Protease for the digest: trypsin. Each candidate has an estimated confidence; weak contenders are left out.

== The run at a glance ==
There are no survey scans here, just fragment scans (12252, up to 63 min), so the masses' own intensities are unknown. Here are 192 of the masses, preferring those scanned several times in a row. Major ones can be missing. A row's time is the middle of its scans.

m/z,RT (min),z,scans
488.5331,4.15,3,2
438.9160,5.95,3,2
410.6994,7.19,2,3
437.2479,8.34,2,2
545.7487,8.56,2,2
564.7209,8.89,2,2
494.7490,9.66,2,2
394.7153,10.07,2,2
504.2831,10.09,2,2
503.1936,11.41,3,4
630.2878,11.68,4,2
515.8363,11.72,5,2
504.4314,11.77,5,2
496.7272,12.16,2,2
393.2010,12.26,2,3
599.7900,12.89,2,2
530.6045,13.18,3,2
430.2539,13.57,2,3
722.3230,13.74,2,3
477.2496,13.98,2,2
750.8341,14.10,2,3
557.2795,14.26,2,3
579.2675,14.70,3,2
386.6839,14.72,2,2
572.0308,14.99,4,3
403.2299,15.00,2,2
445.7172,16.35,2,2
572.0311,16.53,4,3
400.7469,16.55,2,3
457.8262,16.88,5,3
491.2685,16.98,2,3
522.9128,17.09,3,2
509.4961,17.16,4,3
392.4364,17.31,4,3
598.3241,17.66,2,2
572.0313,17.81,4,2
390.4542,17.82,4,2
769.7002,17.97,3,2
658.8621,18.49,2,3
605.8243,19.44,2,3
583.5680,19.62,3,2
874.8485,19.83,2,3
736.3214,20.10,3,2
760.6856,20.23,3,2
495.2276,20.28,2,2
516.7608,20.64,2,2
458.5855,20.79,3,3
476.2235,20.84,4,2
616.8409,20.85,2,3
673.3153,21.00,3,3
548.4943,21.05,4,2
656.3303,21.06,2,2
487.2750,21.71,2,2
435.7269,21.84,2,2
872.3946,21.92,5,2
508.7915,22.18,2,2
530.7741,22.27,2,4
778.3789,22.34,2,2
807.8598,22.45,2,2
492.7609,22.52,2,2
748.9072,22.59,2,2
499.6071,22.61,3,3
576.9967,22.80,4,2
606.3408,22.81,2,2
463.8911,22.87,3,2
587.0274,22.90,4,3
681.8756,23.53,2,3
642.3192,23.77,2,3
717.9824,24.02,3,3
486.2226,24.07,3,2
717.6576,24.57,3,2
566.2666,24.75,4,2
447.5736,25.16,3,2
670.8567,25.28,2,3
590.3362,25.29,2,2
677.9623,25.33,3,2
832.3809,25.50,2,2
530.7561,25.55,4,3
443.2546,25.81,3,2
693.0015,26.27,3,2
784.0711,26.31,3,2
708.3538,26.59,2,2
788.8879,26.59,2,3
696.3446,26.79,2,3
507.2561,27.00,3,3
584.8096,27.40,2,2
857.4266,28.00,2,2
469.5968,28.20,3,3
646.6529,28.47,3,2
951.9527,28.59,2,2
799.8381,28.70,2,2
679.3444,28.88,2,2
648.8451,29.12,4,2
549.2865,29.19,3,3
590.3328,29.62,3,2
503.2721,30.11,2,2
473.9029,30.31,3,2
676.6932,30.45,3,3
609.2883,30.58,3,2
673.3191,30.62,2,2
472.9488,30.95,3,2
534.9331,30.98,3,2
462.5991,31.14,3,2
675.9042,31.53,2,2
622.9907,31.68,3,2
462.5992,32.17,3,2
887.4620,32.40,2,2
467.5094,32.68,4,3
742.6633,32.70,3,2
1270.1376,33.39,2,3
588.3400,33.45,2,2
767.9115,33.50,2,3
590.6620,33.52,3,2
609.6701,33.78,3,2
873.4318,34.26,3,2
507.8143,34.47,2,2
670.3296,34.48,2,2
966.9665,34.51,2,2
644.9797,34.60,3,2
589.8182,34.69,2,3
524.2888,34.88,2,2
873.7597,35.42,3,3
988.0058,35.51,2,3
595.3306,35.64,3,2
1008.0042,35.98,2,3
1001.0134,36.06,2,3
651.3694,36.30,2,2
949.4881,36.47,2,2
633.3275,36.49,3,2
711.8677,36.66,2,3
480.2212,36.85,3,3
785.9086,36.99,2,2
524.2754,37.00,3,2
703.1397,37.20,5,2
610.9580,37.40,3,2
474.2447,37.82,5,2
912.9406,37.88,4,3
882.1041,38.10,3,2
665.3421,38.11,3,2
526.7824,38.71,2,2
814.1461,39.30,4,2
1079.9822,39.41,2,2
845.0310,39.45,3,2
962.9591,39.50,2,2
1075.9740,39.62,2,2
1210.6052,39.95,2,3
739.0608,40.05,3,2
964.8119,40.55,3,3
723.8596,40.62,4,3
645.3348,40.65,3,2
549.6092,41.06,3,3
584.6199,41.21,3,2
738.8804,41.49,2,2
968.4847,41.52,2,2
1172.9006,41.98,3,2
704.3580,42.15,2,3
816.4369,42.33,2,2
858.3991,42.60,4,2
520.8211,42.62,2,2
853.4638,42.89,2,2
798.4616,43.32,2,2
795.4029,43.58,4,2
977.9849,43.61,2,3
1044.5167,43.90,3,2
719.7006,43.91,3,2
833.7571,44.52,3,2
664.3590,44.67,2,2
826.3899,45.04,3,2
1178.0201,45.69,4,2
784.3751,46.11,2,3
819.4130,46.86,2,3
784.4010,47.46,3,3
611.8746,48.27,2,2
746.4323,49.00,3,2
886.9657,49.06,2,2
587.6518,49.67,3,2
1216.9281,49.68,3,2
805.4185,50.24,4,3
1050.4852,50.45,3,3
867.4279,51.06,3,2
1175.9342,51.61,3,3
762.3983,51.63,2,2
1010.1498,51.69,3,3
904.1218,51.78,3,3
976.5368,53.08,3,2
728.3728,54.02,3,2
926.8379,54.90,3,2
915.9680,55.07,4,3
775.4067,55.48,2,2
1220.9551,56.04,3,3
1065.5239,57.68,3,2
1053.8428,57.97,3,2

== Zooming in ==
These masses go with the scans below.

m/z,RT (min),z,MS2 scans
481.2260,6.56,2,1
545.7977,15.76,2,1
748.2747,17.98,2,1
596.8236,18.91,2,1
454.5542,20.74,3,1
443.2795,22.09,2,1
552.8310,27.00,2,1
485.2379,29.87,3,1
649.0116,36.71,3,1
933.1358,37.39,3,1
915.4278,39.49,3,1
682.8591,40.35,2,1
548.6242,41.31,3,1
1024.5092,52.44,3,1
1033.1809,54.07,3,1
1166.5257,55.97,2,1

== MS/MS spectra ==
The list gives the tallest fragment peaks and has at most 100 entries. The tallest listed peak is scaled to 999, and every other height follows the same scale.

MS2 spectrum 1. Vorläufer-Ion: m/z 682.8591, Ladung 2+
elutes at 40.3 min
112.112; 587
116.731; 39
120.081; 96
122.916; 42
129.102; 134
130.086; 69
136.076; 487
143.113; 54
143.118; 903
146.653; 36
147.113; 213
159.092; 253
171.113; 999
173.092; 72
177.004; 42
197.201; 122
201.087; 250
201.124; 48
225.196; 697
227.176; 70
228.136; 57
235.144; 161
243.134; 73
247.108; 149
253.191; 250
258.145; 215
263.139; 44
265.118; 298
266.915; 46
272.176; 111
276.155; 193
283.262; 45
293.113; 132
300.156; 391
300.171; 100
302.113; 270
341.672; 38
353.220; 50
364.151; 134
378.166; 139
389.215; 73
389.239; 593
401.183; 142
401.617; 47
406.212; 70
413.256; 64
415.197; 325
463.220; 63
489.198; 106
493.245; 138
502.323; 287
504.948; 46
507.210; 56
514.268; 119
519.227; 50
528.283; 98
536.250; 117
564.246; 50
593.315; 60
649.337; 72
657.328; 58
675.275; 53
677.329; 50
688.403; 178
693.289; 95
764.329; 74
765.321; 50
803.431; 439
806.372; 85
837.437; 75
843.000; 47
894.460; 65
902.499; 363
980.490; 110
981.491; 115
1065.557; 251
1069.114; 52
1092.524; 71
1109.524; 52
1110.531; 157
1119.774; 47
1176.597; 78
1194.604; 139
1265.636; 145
Fragment matches: 147.113 is y1 +K; 276.155 is y2 +E; 389.239 is y3 +L; 502.323 is y4 +I; 688.403 is y5 +W; 803.431 is y6 +D; 902.499 is y7 +V; 1065.557 is y8 +Y; 1194.604 is y9 +E; 1265.636 is y10 +A; 171.113 is b2 +VA; 300.156 is b3 +E; 463.220 is b4 +Y; 129.102 is y1-H2O; 130.086 is y1-NH3; 258.145 is y2-H2O; 1176.597 is y9-H2O; 143.118 is a2; 173.092 is int(AE-CO); 201.087 is int(AE); 227.176 is int(IL); 235.144 is int(YV-CO); 243.134 is int(LE); 263.139 is int(YV); 265.118 is int(EY-CO); 272.176 is int(WI-CO); 293.113 is int(EY); 300.171 is int(WI); 302.113 is int(DW); 364.151 is int(AEY); 378.166 is int(YVD); 401.183 is int(VDW); 413.256 is int(WIL); 415.197 is int(DWI); 507.210 is int(EYVD); 514.268 is int(VDWI); 528.283 is int(DWIL); 564.246 is int(YVDW); 136.076 is immonium Y; 159.092 is immonium W
Peptide candidates:
- VAEYVDWILEK (confidence 0.99)

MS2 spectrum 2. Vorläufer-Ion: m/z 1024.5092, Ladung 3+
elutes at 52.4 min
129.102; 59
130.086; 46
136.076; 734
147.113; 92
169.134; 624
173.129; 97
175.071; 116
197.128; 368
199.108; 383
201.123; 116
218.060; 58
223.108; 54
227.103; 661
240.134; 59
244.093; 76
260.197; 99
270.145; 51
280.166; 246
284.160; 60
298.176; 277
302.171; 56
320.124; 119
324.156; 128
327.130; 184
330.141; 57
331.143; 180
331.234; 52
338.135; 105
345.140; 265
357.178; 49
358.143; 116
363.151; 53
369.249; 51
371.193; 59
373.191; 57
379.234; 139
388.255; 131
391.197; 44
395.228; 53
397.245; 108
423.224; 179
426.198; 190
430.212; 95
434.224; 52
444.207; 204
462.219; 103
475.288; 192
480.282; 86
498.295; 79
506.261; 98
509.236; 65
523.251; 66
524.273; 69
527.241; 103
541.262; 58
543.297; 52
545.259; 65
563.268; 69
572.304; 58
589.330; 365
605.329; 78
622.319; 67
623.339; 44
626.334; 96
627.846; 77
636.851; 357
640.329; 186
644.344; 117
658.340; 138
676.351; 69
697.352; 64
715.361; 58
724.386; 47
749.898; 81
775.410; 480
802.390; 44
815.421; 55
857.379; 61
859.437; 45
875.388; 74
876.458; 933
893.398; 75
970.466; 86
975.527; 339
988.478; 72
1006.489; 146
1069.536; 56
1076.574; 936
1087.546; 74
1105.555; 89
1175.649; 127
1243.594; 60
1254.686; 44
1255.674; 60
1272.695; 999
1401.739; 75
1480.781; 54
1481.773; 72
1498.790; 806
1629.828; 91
Fragment matches: 147.113 is y1 +K; 260.197 is y2 +L; 331.234 is y3 +A; 388.255 is y4 +G; 475.288 is y5 +S; 589.330 is y6 +N; 775.410 is y7 +W; 876.458 is y8 +T; 975.527 is y9 +V; 1076.574 is y10 +T; 1175.649 is y11 +V; 1272.695 is y12 +P; 636.851 is y12++; 1401.739 is y13 +E; 1498.790 is y14 +P; 749.898 is y14++; 1629.828 is y15 +M; 815.421 is y15++; 175.071 is b2 +SS; 363.151 is b4 +ST; 462.219 is b5 +V; 563.268 is b6 +T; 676.351 is b7 +L; 893.398 is b9 +GC[Carbamidomethyl]; 1006.489 is b10 +L; 1105.555 is b11 +V; 129.102 is y1-H2O; 130.086 is y1-NH3; 572.304 is y6-NH3; 859.437 is y8-NH3; 1254.686 is y12-H2O; 1255.674 is y12-NH3; 627.846 is y12-H2O++; 1480.781 is y14-H2O; 1481.773 is y14-NH3; 244.093 is b3-H2O; 345.140 is b4-H2O; 444.207 is b5-H2O; 545.259 is b6-H2O; 658.340 is b7-H2O; 715.361 is b8-H2O; 875.388 is b9-H2O; 988.478 is b10-H2O; 1087.546 is b11-H2O; 434.224 is a5; 169.134 is int(PV-CO); 173.129 is int(TV-CO); 197.128 is int(PV); 199.108 is int(PE-CO); 201.123 is int(TV); 218.060 is int(GC[Carbamidomethyl]); 227.103 is int(PE); 280.166 is int(PVT-H2O); 284.160 is int(TVT-H2O); 298.176 is int(PVT); 302.171 is int(TVT); 320.124 is int(SSY-H2O); 324.156 is int(PEP); 330.141 is int(NSGA); 331.143 is int(LGC[Carbamidomethyl]); 338.135 is int(SSY); 358.143 is int(MPE); 373.191 is int(C[Carbamidomethyl]LV); 397.245 is int(PVTV); 423.224 is int(PEPV); 430.212 is int(GC[Carbamidomethyl]LV); 498.295 is int(PVTVT); 524.273 is int(PEPVT); 623.339 is int(PEPVTV); 136.076 is immonium Y
Peptide candidates:
- SSSTVTLGC[Carbamidomethyl]LVSSYMPEPVTVTWNSGALK (confidence 0.99)

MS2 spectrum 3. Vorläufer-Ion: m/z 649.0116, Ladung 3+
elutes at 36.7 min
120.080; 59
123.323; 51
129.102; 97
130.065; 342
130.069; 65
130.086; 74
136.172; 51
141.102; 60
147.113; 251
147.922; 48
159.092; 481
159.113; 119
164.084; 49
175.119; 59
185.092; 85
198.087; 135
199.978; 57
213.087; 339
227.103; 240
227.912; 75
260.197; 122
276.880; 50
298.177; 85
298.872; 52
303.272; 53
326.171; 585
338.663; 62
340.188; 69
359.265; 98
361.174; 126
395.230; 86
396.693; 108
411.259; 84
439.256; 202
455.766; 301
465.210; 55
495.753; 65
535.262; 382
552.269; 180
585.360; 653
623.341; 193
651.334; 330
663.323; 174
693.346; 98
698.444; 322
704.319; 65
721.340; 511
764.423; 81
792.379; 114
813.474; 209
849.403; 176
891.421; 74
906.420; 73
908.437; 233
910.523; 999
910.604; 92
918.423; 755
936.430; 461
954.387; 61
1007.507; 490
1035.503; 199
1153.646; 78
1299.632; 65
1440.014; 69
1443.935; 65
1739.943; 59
Fragment matches: 147.113 is y1 +K; 260.197 is y2 +I; 359.265 is y3 +V; 585.360 is y5 +PE; 698.444 is y6 +L; 813.474 is y7 +D; 910.523 is y8 +P; 455.766 is y8++; 1153.646 is y11 +GSV; 535.262 is b4; 721.340 is b5 +W; 361.174 is b5++; 792.379 is b6 +A; 396.693 is b6++; 849.403 is b7 +G; 936.430 is b8 +S; 1035.503 is b9 +V; 129.102 is y1-H2O; 130.086 is y1-NH3; 704.319 is b5-NH3; 918.423 is b8-H2O; 693.346 is a5; 908.437 is a8; 1007.507 is a9; 185.092 is int(PD-CO); 213.087 is int(PD); 227.103 is int(PE); 326.171 is int(PDL); 340.188 is int(LPE); 439.256 is int(LPEV); 552.269 is int(PDLPE); 651.334 is int(PDLPEV); 159.092 is immonium W
Peptide candidates:
- RYSQWAGSVPDLPEVIK (confidence 0.99)

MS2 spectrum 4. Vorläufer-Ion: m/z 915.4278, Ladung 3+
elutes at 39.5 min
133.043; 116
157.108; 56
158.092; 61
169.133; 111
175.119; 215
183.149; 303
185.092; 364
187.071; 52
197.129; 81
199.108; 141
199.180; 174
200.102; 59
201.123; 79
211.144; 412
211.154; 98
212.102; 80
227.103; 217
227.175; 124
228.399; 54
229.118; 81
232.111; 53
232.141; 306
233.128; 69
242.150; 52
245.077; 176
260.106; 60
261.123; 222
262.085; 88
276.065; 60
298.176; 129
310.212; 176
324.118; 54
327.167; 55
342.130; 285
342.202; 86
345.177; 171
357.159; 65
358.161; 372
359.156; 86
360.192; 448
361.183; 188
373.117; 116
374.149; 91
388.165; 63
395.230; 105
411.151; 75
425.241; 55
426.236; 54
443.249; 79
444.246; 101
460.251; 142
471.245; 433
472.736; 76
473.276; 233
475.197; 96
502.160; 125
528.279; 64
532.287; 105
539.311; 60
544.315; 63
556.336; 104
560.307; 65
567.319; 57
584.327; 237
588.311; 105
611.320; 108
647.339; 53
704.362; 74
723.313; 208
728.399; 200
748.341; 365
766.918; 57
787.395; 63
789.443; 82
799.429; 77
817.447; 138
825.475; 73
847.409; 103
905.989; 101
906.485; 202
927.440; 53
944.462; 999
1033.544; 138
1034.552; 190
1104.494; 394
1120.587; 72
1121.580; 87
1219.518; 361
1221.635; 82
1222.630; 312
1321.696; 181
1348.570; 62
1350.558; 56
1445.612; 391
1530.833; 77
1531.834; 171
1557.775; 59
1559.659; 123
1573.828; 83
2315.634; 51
Fragment matches: 175.119 is y1 +R; 232.141 is y2 +G; 361.183 is y3 +E; 460.251 is y4 +V; 588.311 is y5 +Q; 748.341 is y6 +C[Carbamidomethyl]; 847.409 is y7 +V; 944.462 is y8 +P; 472.736 is y8++; 1104.494 is y9 +C[Carbamidomethyl]; 1219.518 is y10 +D; 1348.570 is y11 +E; 1445.612 is y12 +P; 723.313 is y12++; 1559.659 is y13 +N; 227.175 is b2 +IL; 342.202 is b3 +D; 471.245 is b4 +E; 584.327 is b5 +L; 825.475 is b7 +LQ; 157.108 is y1-H2O; 158.092 is y1-NH3; 927.440 is y8-NH3; 199.180 is a2; 443.249 is a4; 556.336 is a5; 324.118 is int(PED-H2O); 342.130 is int(PED); 357.159 is int(C[Carbamidomethyl]PV); 358.161 is int(LDE); 373.117 is int(DC[Carbamidomethyl]P); 374.149 is int(C[Carbamidomethyl]VN); 388.165 is int(VC[Carbamidomethyl]Q); 475.197 is int(TC[Carbamidomethyl]VN); 502.160 is int(PEDC[Carbamidomethyl]); 133.043 is immonium C(cam)
Peptide candidates:
- ILDELLQTC[Carbamidomethyl]VNPEDC[Carbamidomethyl]PVC[Carbamidomethyl]QVEGR (confidence 0.99)

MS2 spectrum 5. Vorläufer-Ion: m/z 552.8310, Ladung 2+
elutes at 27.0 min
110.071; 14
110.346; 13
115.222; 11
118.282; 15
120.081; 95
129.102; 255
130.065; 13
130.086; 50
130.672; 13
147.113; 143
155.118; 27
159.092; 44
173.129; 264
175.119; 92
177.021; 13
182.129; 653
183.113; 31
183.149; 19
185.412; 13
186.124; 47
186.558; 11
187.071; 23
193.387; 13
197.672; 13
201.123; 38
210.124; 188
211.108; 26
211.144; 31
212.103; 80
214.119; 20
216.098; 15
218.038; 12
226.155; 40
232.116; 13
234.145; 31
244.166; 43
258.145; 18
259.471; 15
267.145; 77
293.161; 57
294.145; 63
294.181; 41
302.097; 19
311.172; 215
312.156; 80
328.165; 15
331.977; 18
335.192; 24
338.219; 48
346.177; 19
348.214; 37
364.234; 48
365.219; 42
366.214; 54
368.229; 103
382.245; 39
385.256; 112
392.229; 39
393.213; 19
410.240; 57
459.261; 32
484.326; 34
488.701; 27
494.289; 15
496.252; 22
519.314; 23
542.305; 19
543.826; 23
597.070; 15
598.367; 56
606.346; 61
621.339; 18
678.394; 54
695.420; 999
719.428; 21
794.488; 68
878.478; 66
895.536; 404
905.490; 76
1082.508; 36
Fragment matches: no assignments
Peptide candidates: no reliable match

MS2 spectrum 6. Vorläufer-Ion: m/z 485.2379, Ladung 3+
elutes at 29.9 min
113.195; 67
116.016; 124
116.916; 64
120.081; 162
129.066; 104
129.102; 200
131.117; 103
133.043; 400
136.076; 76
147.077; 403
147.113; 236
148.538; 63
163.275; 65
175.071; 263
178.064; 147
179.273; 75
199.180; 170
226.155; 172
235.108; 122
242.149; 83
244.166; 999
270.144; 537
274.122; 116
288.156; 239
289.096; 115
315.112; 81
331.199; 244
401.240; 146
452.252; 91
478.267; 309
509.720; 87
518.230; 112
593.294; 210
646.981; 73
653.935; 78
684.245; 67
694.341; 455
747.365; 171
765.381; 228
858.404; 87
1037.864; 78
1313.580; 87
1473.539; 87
Fragment matches: 147.113 is y1 +K; 244.166 is y2 +P; 331.199 is y3 +S; 478.267 is y4 +F; 593.294 is y5 +D; 694.341 is y6 +T; 765.381 is y7 +A; 175.071 is b2 +SS; 288.156 is b3 +L; 401.240 is b4 +I; 129.102 is y1-H2O; 226.155 is y2-H2O; 747.365 is y7-H2O; 518.230 is y9-H2O++; 270.144 is b3-H2O; 147.077 is a2; 235.108 is int(FS); 274.122 is int(IC[Carbamidomethyl]); 289.096 is int(C[Carbamidomethyl]Q); 120.081 is immonium F; 133.043 is immonium C(cam)
Peptide candidates:
- SSLIC[Carbamidomethyl]QATDFSPK (confidence 0.99)

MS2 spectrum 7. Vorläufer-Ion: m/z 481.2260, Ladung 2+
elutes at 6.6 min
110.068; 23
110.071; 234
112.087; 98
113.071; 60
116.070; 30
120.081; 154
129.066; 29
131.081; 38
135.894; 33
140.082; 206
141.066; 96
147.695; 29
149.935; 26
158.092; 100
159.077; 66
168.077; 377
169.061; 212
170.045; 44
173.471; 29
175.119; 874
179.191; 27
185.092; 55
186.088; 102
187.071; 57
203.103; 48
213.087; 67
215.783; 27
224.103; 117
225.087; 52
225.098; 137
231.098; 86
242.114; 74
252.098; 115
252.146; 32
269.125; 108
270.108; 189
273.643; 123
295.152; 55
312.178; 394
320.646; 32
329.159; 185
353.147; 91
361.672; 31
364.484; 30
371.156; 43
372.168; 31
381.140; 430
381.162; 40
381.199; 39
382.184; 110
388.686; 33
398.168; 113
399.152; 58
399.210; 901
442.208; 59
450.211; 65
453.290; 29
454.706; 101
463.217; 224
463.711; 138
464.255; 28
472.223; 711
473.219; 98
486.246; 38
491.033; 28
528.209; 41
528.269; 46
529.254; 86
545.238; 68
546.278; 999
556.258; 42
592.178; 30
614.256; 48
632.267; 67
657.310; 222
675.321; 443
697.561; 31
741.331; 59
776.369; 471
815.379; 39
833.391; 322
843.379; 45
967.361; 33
Fragment matches: 175.119 is y1 +R; 312.178 is y2 +H; 399.210 is y3 +S; 546.278 is y4 +F; 273.643 is y4++; 675.321 is y5 +E; 776.369 is y6 +T; 388.686 is y6++; 833.391 is y7 +G; 186.088 is b2 +QG; 295.152 is y2-NH3; 381.199 is y3-H2O; 382.184 is y3-NH3; 528.269 is y4-H2O; 529.254 is y4-NH3; 657.310 is y5-H2O; 329.159 is y5-H2O++; 815.379 is y7-H2O; 168.077 is b2-H2O; 169.061 is b2-NH3; 269.125 is b3-H2O; 270.108 is b3-NH3; 398.168 is b4-H2O; 399.152 is b4-NH3; 545.238 is b5-H2O; 632.267 is b6-H2O; 158.092 is a2; 472.223 is precursor-H2O++; 131.081 is int(GT-CO); 141.066 is int(GT-H2O); 159.077 is int(GT); 203.103 is int(TE-CO); 213.087 is int(TE-H2O); 225.098 is int(SH); 231.098 is int(TE); 372.168 is int(FSH); 110.071 is immonium H; 112.087 is immonium R-NH3; 120.081 is immonium F
Peptide candidates:
- QGTEFSHR (confidence 0.99)

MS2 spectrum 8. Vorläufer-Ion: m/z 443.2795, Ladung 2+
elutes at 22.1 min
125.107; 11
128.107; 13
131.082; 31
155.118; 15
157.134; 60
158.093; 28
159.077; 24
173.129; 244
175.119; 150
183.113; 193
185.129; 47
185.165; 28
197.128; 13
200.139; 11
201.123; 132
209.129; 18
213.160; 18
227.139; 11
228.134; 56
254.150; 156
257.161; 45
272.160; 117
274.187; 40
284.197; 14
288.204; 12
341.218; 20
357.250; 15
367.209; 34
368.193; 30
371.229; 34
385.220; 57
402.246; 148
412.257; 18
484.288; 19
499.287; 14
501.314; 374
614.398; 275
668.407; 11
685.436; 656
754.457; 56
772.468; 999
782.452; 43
Fragment matches: 175.119 is y1 +R; 274.187 is y2 +V; 402.246 is y3 +Q; 501.314 is y4 +V; 614.398 is y5 +L; 685.436 is y6 +A; 772.468 is y7 +S; 201.123 is b2 +IS; 272.160 is b3 +A; 158.093 is y1-NH3; 257.161 is y2-NH3; 385.220 is y3-NH3; 484.288 is y4-NH3; 668.407 is y6-NH3; 754.457 is y7-H2O; 183.113 is b2-H2O; 254.150 is b3-H2O; 173.129 is a2; 131.082 is int(SA-CO); 157.134 is int(AL-CO); 159.077 is int(SA); 185.129 is int(AL); 185.165 is int(LV-CO); 200.139 is int(VQ-CO); 213.160 is int(LV); 228.134 is int(VQ); 284.197 is int(ALV); 341.218 is int(LVQ); 371.229 is int(SALV); 412.257 is int(ALVQ)
Peptide candidates:
- ISALVQVR (confidence 0.99)

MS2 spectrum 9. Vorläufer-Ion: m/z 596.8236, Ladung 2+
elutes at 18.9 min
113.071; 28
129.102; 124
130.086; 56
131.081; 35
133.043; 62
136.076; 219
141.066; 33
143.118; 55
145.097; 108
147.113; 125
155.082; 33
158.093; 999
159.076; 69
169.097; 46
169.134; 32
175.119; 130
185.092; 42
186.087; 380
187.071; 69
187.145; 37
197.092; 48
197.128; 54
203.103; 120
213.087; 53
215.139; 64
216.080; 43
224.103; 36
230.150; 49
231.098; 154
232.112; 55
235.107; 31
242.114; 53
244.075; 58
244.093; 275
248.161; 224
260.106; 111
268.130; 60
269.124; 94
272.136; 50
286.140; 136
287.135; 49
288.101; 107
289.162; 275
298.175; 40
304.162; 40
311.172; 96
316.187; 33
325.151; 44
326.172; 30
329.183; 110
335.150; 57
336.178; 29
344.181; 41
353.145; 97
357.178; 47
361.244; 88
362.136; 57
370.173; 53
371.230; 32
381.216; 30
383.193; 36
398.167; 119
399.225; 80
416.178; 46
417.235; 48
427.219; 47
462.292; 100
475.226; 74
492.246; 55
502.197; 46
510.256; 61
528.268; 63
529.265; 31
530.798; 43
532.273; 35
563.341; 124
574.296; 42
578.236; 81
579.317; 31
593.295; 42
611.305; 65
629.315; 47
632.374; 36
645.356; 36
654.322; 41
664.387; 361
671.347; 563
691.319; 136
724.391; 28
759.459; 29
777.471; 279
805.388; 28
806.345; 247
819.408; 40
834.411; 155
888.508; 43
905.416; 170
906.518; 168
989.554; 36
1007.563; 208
Fragment matches: 147.113 is y1 +K; 248.161 is y2 +T; 361.244 is y3 +I; 462.292 is y4 +T; 563.341 is y5 +T; 664.387 is y6 +T; 777.471 is y7 +I; 906.518 is y8 +E; 1007.563 is y9 +T; 186.087 is b2 +[Carbamidomethyl]-GA; 287.135 is b3 +T; 416.178 is b4 +E; 529.265 is b5 +I; 129.102 is y1-H2O; 130.086 is y1-NH3; 230.150 is y2-H2O; 759.459 is y7-H2O; 888.508 is y8-H2O; 989.554 is y9-H2O; 530.798 is y10-H2O++; 269.124 is b3-H2O; 398.167 is b4-H2O; 158.093 is a2; 298.175 is int(ITT-H2O); 316.187 is int(ITT); 326.172 is int(TEI-H2O); 344.181 is int(TEI); 417.235 is int(ITTT)
Peptide candidates:
- [Carbamidomethyl]-GATEITTTITK (confidence 0.70)
- none of these (confidence 0.30)

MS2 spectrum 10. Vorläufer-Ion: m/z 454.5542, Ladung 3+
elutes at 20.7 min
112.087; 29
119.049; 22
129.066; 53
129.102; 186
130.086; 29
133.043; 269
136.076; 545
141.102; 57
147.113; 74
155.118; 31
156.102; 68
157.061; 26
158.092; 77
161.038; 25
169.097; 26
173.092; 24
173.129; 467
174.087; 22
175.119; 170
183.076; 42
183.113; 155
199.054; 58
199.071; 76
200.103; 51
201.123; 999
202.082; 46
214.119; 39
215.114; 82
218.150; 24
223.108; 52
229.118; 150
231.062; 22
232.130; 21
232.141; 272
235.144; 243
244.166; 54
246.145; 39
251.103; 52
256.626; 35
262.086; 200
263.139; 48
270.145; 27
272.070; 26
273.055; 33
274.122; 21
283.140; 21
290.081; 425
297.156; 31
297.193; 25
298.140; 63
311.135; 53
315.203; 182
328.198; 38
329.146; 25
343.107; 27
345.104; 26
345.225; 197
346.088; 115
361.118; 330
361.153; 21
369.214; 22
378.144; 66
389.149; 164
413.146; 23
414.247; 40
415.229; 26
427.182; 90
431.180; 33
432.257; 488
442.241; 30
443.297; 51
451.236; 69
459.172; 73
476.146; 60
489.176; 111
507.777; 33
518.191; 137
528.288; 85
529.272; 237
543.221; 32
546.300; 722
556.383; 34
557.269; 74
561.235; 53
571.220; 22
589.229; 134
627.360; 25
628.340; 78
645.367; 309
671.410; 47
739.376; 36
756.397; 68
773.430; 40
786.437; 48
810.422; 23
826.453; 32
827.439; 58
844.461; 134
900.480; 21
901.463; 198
Fragment matches: 175.119 is y1 +R; 232.141 is y2 +G; 345.225 is y3 +L; 432.257 is y4 +S; 546.300 is y5 +N; 645.367 is y6 +V; 773.430 is y7 +Q; 844.461 is y8 +A; 229.118 is b2 +DI; 389.149 is b3 +C[Carbamidomethyl]; 518.191 is b4 +E; 589.229 is b5 +A; 158.092 is y1-NH3; 215.114 is y2-NH3; 328.198 is y3-NH3; 414.247 is y4-H2O; 415.229 is y4-NH3; 528.288 is y5-H2O; 529.272 is y5-NH3; 627.360 is y6-H2O; 628.340 is y6-NH3; 756.397 is y7-NH3; 826.453 is y8-H2O; 827.439 is y8-NH3; 571.220 is b5-H2O; 201.123 is a2; 361.153 is a3; 561.235 is a5; 174.087 is int(NS-CO); 200.103 is int(AQ); 202.082 is int(NS); 214.119 is int(VN); 262.086 is int(C[Carbamidomethyl]E-CO); 272.070 is int(C[Carbamidomethyl]E-H2O); 274.122 is int(IC[Carbamidomethyl]); 290.081 is int(C[Carbamidomethyl]E); 311.135 is int(EAQ-H2O); 329.146 is int(EAQ); 343.107 is int(C[Carbamidomethyl]EA-H2O); 361.118 is int(C[Carbamidomethyl]EA); 489.176 is int(C[Carbamidomethyl]EAQ); 112.087 is immonium R-NH3; 133.043 is immonium C(cam)
Peptide candidates:
- DIC[Carbamidomethyl]EAQVNSLGR (confidence 0.99)
Probable second peptide in the scan: VYSLNDDLKPAK (3+), giving 147.113 is y1; 218.150 is y2; 263.139 is b2; 315.203 is y3; 443.297 is y4; 556.383 is y5; 671.410 is y6; 786.437 is y7; 900.480 is y8

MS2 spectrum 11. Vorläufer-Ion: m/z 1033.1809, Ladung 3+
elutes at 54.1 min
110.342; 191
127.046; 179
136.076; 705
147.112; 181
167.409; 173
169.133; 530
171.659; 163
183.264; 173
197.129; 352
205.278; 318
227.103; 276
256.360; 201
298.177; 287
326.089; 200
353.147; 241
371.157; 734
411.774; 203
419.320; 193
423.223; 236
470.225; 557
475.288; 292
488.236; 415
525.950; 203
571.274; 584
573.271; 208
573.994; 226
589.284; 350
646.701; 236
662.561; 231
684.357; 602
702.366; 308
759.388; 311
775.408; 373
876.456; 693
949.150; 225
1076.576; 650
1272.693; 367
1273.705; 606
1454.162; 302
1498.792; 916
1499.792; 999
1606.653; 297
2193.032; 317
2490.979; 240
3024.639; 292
Fragment matches: 147.112 is y1 +K; 475.288 is y5; 775.408 is y7 +WN; 876.456 is y8 +T; 1076.576 is y10 +TV; 1272.693 is y12 +PV; 1498.792 is y14 +PE; 488.236 is b5; 589.284 is b6 +T; 702.366 is b7 +L; 759.388 is b8 +G; 371.157 is b4-H2O; 470.225 is b5-H2O; 571.274 is b6-H2O; 684.357 is b7-H2O; 169.133 is int(PV-CO); 197.129 is int(PV); 227.103 is int(PE); 298.177 is int(PVT); 423.223 is int(PEPV); 136.076 is immonium Y; 1499.792 is y14 M+1
Peptide candidates:
- [Delta:H(2)C(2)]-SSSTVTLGC[Carbamidomethyl]LVSSYMPEPVTVTWNSGALK (confidence 0.40)
- none of these (confidence 0.60)

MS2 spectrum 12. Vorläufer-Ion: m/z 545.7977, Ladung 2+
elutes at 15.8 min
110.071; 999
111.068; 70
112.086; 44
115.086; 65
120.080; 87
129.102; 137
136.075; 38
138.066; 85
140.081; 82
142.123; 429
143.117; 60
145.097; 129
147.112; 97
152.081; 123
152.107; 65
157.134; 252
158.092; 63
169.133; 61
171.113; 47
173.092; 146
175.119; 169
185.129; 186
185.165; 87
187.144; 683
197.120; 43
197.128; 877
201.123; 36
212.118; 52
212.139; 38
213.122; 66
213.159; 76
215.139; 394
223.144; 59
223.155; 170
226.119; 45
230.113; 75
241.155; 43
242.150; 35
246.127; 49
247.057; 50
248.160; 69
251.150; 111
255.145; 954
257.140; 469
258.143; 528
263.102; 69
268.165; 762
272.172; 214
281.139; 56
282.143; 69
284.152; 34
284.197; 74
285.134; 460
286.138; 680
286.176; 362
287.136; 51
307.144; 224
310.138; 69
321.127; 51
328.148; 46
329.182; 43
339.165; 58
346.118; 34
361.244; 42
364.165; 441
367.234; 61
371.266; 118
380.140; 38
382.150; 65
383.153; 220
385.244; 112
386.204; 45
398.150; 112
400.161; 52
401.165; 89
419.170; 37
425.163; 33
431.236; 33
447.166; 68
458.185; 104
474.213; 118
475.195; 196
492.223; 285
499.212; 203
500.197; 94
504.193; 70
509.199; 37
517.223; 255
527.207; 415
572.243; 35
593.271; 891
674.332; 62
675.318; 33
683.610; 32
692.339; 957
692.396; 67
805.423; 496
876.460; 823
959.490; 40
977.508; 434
Fragment matches: 147.112 is y1 +K; 307.144 is y2 +C[Carbamidomethyl]; 364.165 is y3 +G; 492.223 is y4 +Q; 593.271 is y5 +T; 692.339 is y6 +V; 805.423 is y7 +I; 876.460 is y8 +A; 977.508 is y9 +T; 215.139 is b2 +IT; 286.176 is b3 +A; 129.102 is y1-H2O; 474.213 is y4-H2O; 475.195 is y4-NH3; 674.332 is y6-H2O; 675.318 is y6-NH3; 959.490 is y9-H2O; 197.128 is b2-H2O; 268.165 is b3-H2O; 187.144 is a2; 145.097 is int(TA-CO); 157.134 is int(AI-CO); 173.092 is int(TA); 185.129 is int(AI); 185.165 is int(IV-CO); 201.123 is int(VT); 213.159 is int(IV); 230.113 is int(TQ); 284.197 is int(AIV); 287.136 is int(TQG); 329.182 is int(VTQ); 346.118 is int(QGC[Carbamidomethyl]); 385.244 is int(TAIV); 386.204 is int(VTQG); 447.166 is int(TQGC[Carbamidomethyl])
Peptide candidates:
- ITAIVTQGC[Carbamidomethyl]K (confidence 0.99)

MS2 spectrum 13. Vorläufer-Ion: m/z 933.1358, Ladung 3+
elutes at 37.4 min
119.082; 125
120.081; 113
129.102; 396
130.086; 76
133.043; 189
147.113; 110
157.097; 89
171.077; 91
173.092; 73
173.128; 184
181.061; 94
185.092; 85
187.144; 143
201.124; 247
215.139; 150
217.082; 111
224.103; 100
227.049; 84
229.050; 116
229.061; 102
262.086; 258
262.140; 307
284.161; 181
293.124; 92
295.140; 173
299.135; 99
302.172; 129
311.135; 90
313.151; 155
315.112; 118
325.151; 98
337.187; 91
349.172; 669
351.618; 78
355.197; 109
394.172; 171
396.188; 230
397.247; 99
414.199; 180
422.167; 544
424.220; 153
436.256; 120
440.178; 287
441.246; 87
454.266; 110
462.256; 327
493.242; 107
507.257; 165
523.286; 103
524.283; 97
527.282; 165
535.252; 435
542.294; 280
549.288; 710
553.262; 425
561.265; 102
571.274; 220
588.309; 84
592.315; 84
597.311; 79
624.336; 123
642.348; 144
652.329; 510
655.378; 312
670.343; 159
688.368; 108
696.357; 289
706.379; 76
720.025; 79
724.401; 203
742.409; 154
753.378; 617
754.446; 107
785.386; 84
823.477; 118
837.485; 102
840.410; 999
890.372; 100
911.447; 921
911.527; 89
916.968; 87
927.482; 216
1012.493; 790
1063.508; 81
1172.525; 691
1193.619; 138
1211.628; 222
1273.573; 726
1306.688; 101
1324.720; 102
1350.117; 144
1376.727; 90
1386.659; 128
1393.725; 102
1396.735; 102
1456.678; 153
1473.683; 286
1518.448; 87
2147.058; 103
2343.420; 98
Fragment matches: 147.113 is y1 +K; 262.140 is y2 +D; 349.172 is y3 +S; 462.256 is y4 +L; 549.288 is y5 +S; 696.357 is y6 +F; 753.378 is y7 +G; 840.410 is y8 +S; 911.447 is y9 +A; 1012.493 is y10 +T; 1172.525 is y11 +C[Carbamidomethyl]; 1273.573 is y12 +T; 1386.659 is y13 +L; 1473.683 is y14 +S; 217.082 is b2 +ES; 571.274 is b6; 670.343 is b7 +V; 1211.628 is b12; 1324.720 is b13 +L; 706.379 is b14++ +S; 129.102 is y1-H2O; 130.086 is y1-NH3; 440.178 is b5-H2O; 553.262 is b6-H2O; 652.329 is b7-H2O; 1193.619 is b12-H2O; 597.311 is b12-H2O++; 1393.725 is b14-H2O; 642.348 is a7; 157.097 is int(PS-CO); 173.092 is int(TA); 173.128 is int(SL-CO); 185.092 is int(PS); 187.144 is int(TL-CO); 201.124 is int(SL); 215.139 is int(TL); 262.086 is int(TC[Carbamidomethyl]); 284.161 is int(TLS-H2O); 295.140 is int(PSQ-H2O); 302.172 is int(TLS); 313.151 is int(PSQ); 355.197 is int(GPSL); 397.247 is int(PSLV); 414.199 is int(PSQT); 441.246 is int(KPSQ); 527.282 is int(PSQTL); 120.081 is immonium F; 133.043 is immonium C(cam)
Peptide candidates:
- ESGPSLVKPSQTLSLTC[Carbamidomethyl]TASGFSLSDK (confidence 0.99)

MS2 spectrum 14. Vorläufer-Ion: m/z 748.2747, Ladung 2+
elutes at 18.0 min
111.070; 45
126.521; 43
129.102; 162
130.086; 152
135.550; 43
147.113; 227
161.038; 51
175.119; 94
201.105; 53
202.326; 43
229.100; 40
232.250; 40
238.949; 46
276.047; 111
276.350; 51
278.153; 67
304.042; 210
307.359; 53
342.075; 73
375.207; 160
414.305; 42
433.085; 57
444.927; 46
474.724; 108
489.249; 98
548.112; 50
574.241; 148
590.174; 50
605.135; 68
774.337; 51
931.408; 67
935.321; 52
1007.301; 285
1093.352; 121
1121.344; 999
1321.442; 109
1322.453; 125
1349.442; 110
Fragment matches: no assignments
Peptide candidates: unknown

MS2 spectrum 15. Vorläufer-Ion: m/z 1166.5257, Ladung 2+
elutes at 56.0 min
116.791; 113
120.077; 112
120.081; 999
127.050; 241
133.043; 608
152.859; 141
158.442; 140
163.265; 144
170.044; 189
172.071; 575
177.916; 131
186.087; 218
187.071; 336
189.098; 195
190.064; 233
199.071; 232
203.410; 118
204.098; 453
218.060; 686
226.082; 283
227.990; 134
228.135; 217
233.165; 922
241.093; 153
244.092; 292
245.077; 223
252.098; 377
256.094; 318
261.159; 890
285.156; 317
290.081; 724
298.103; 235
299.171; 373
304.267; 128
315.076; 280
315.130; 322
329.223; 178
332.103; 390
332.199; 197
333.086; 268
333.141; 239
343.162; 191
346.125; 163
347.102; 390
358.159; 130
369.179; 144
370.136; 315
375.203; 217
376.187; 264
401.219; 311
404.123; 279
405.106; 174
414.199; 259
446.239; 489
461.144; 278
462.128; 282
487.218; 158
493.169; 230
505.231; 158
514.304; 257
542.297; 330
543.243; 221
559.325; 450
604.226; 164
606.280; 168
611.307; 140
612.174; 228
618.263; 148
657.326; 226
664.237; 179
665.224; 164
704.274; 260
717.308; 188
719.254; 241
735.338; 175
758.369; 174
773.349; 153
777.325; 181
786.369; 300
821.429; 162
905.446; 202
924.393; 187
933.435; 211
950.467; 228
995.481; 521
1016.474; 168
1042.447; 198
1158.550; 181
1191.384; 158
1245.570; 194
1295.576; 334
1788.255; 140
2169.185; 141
Fragment matches: 204.098 is y2 +NA; 333.141 is y3 +E; 493.169 is y4 +C[Carbamidomethyl]; 664.237 is y6 +NG; 777.325 is y7 +L; 924.393 is y8 +F; 261.159 is b2 +FL; 332.199 is b3 +A; 446.239 is b4 +N; 559.325 is b5 +L; 950.467 is b8 +DEF; 1295.576 is b11 +TED; 186.087 is y2-H2O; 187.071 is y2-NH3; 315.130 is y3-H2O; 542.297 is b5-NH3; 657.326 is b6-NH3; 786.369 is b7-NH3; 933.435 is b8-NH3; 233.165 is a2; 285.156 is int(LNG); 299.171 is int(LAN); 332.103 is int(NGC[Carbamidomethyl]); 343.162 is int(NLD); 346.125 is int(TED); 347.102 is int(GC[Carbamidomethyl]E); 358.159 is int(LDE); 375.203 is int(FLN); 376.187 is int(DIF); 404.123 is int(C[Carbamidomethyl]EN); 414.199 is int(ANLD); 461.144 is int(NGC[Carbamidomethyl]E); 505.231 is int(LDEF); 120.081 is immonium F; 133.043 is immonium C(cam)
Peptide candidates:
- FLANLDEFTEDIFLNGC[Carbamidomethyl]ENA (confidence 0.99)

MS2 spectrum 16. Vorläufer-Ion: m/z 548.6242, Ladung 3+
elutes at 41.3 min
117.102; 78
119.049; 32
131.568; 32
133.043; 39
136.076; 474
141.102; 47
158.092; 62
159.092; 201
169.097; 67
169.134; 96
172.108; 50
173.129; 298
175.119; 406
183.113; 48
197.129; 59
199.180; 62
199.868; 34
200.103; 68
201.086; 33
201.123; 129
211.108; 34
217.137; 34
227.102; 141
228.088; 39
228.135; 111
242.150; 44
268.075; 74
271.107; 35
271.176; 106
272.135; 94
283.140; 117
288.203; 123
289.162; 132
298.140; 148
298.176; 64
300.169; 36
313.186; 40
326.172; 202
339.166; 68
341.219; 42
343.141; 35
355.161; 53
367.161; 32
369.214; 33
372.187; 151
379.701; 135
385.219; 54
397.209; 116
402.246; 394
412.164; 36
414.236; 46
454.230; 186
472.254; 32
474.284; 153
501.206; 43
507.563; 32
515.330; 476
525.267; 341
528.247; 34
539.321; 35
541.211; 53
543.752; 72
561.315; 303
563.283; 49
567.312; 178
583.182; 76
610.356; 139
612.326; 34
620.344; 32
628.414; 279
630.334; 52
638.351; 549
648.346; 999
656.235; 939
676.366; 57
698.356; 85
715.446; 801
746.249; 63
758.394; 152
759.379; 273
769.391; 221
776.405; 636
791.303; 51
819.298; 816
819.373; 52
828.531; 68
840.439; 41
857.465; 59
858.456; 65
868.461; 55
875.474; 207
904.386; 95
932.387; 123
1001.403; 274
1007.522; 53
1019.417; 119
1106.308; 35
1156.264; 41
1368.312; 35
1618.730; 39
Fragment matches: 175.119 is y1 +R; 288.203 is y2 +L; 474.284 is y3 +W; 561.315 is y4 +S; 648.346 is y5 +S; 776.405 is y6 +Q; 875.474 is y7 +V; 169.097 is b2 +AP; 298.140 is b3 +E; 397.209 is b4 +V; 525.267 is b5 +Q; 638.351 is b6 +L; 769.391 is b7 +M; 868.461 is b8 +V; 158.092 is y1-NH3; 271.176 is y2-NH3; 630.334 is y5-H2O; 758.394 is y6-H2O; 759.379 is y6-NH3; 379.701 is y6-H2O++; 857.465 is y7-H2O; 620.344 is b6-H2O; 141.102 is a2; 369.214 is a4; 610.356 is a6; 326.172 is int(PEV); 341.219 is int(VQL); 454.230 is int(PEVQ); 567.312 is int(PEVQL); 698.356 is int(PEVQLM); 159.092 is immonium W
Peptide candidates:
- APEVQLMVQSSWLR (confidence 0.99)

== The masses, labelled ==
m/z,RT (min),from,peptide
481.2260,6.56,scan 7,QGTEFSHR
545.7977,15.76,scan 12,ITAIVTQGC[Carbamidomethyl]K
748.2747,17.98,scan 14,no label
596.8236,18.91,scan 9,[Carbamidomethyl]-GATEITTTITK (uncertain)
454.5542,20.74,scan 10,DIC[Carbamidomethyl]EAQVNSLGR
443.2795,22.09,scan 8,ISALVQVR
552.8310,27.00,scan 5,no label
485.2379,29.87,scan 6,SSLIC[Carbamidomethyl]QATDFSPK
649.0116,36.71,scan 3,RYSQWAGSVPDLPEVIK
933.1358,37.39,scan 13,ESGPSLVKPSQTLSLTC[Carbamidomethyl]TASGFSLSDK
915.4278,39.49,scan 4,ILDELLQTC[Carbamidomethyl]VNPEDC[Carbamidomethyl]PVC[Carbamidomethyl]QVEGR
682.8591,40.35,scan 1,VAEYVDWILEK
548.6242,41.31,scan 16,APEVQLMVQSSWLR
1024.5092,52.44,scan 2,SSSTVTLGC[Carbamidomethyl]LVSSYMPEPVTVTWNSGALK
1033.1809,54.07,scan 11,[Delta:H(2)C(2)]-SSSTVTLGC[Carbamidomethyl]LVSSYMPEPVTVTWNSGALK (only a guess)
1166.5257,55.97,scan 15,FLANLDEFTEDIFLNGC[Carbamidomethyl]ENA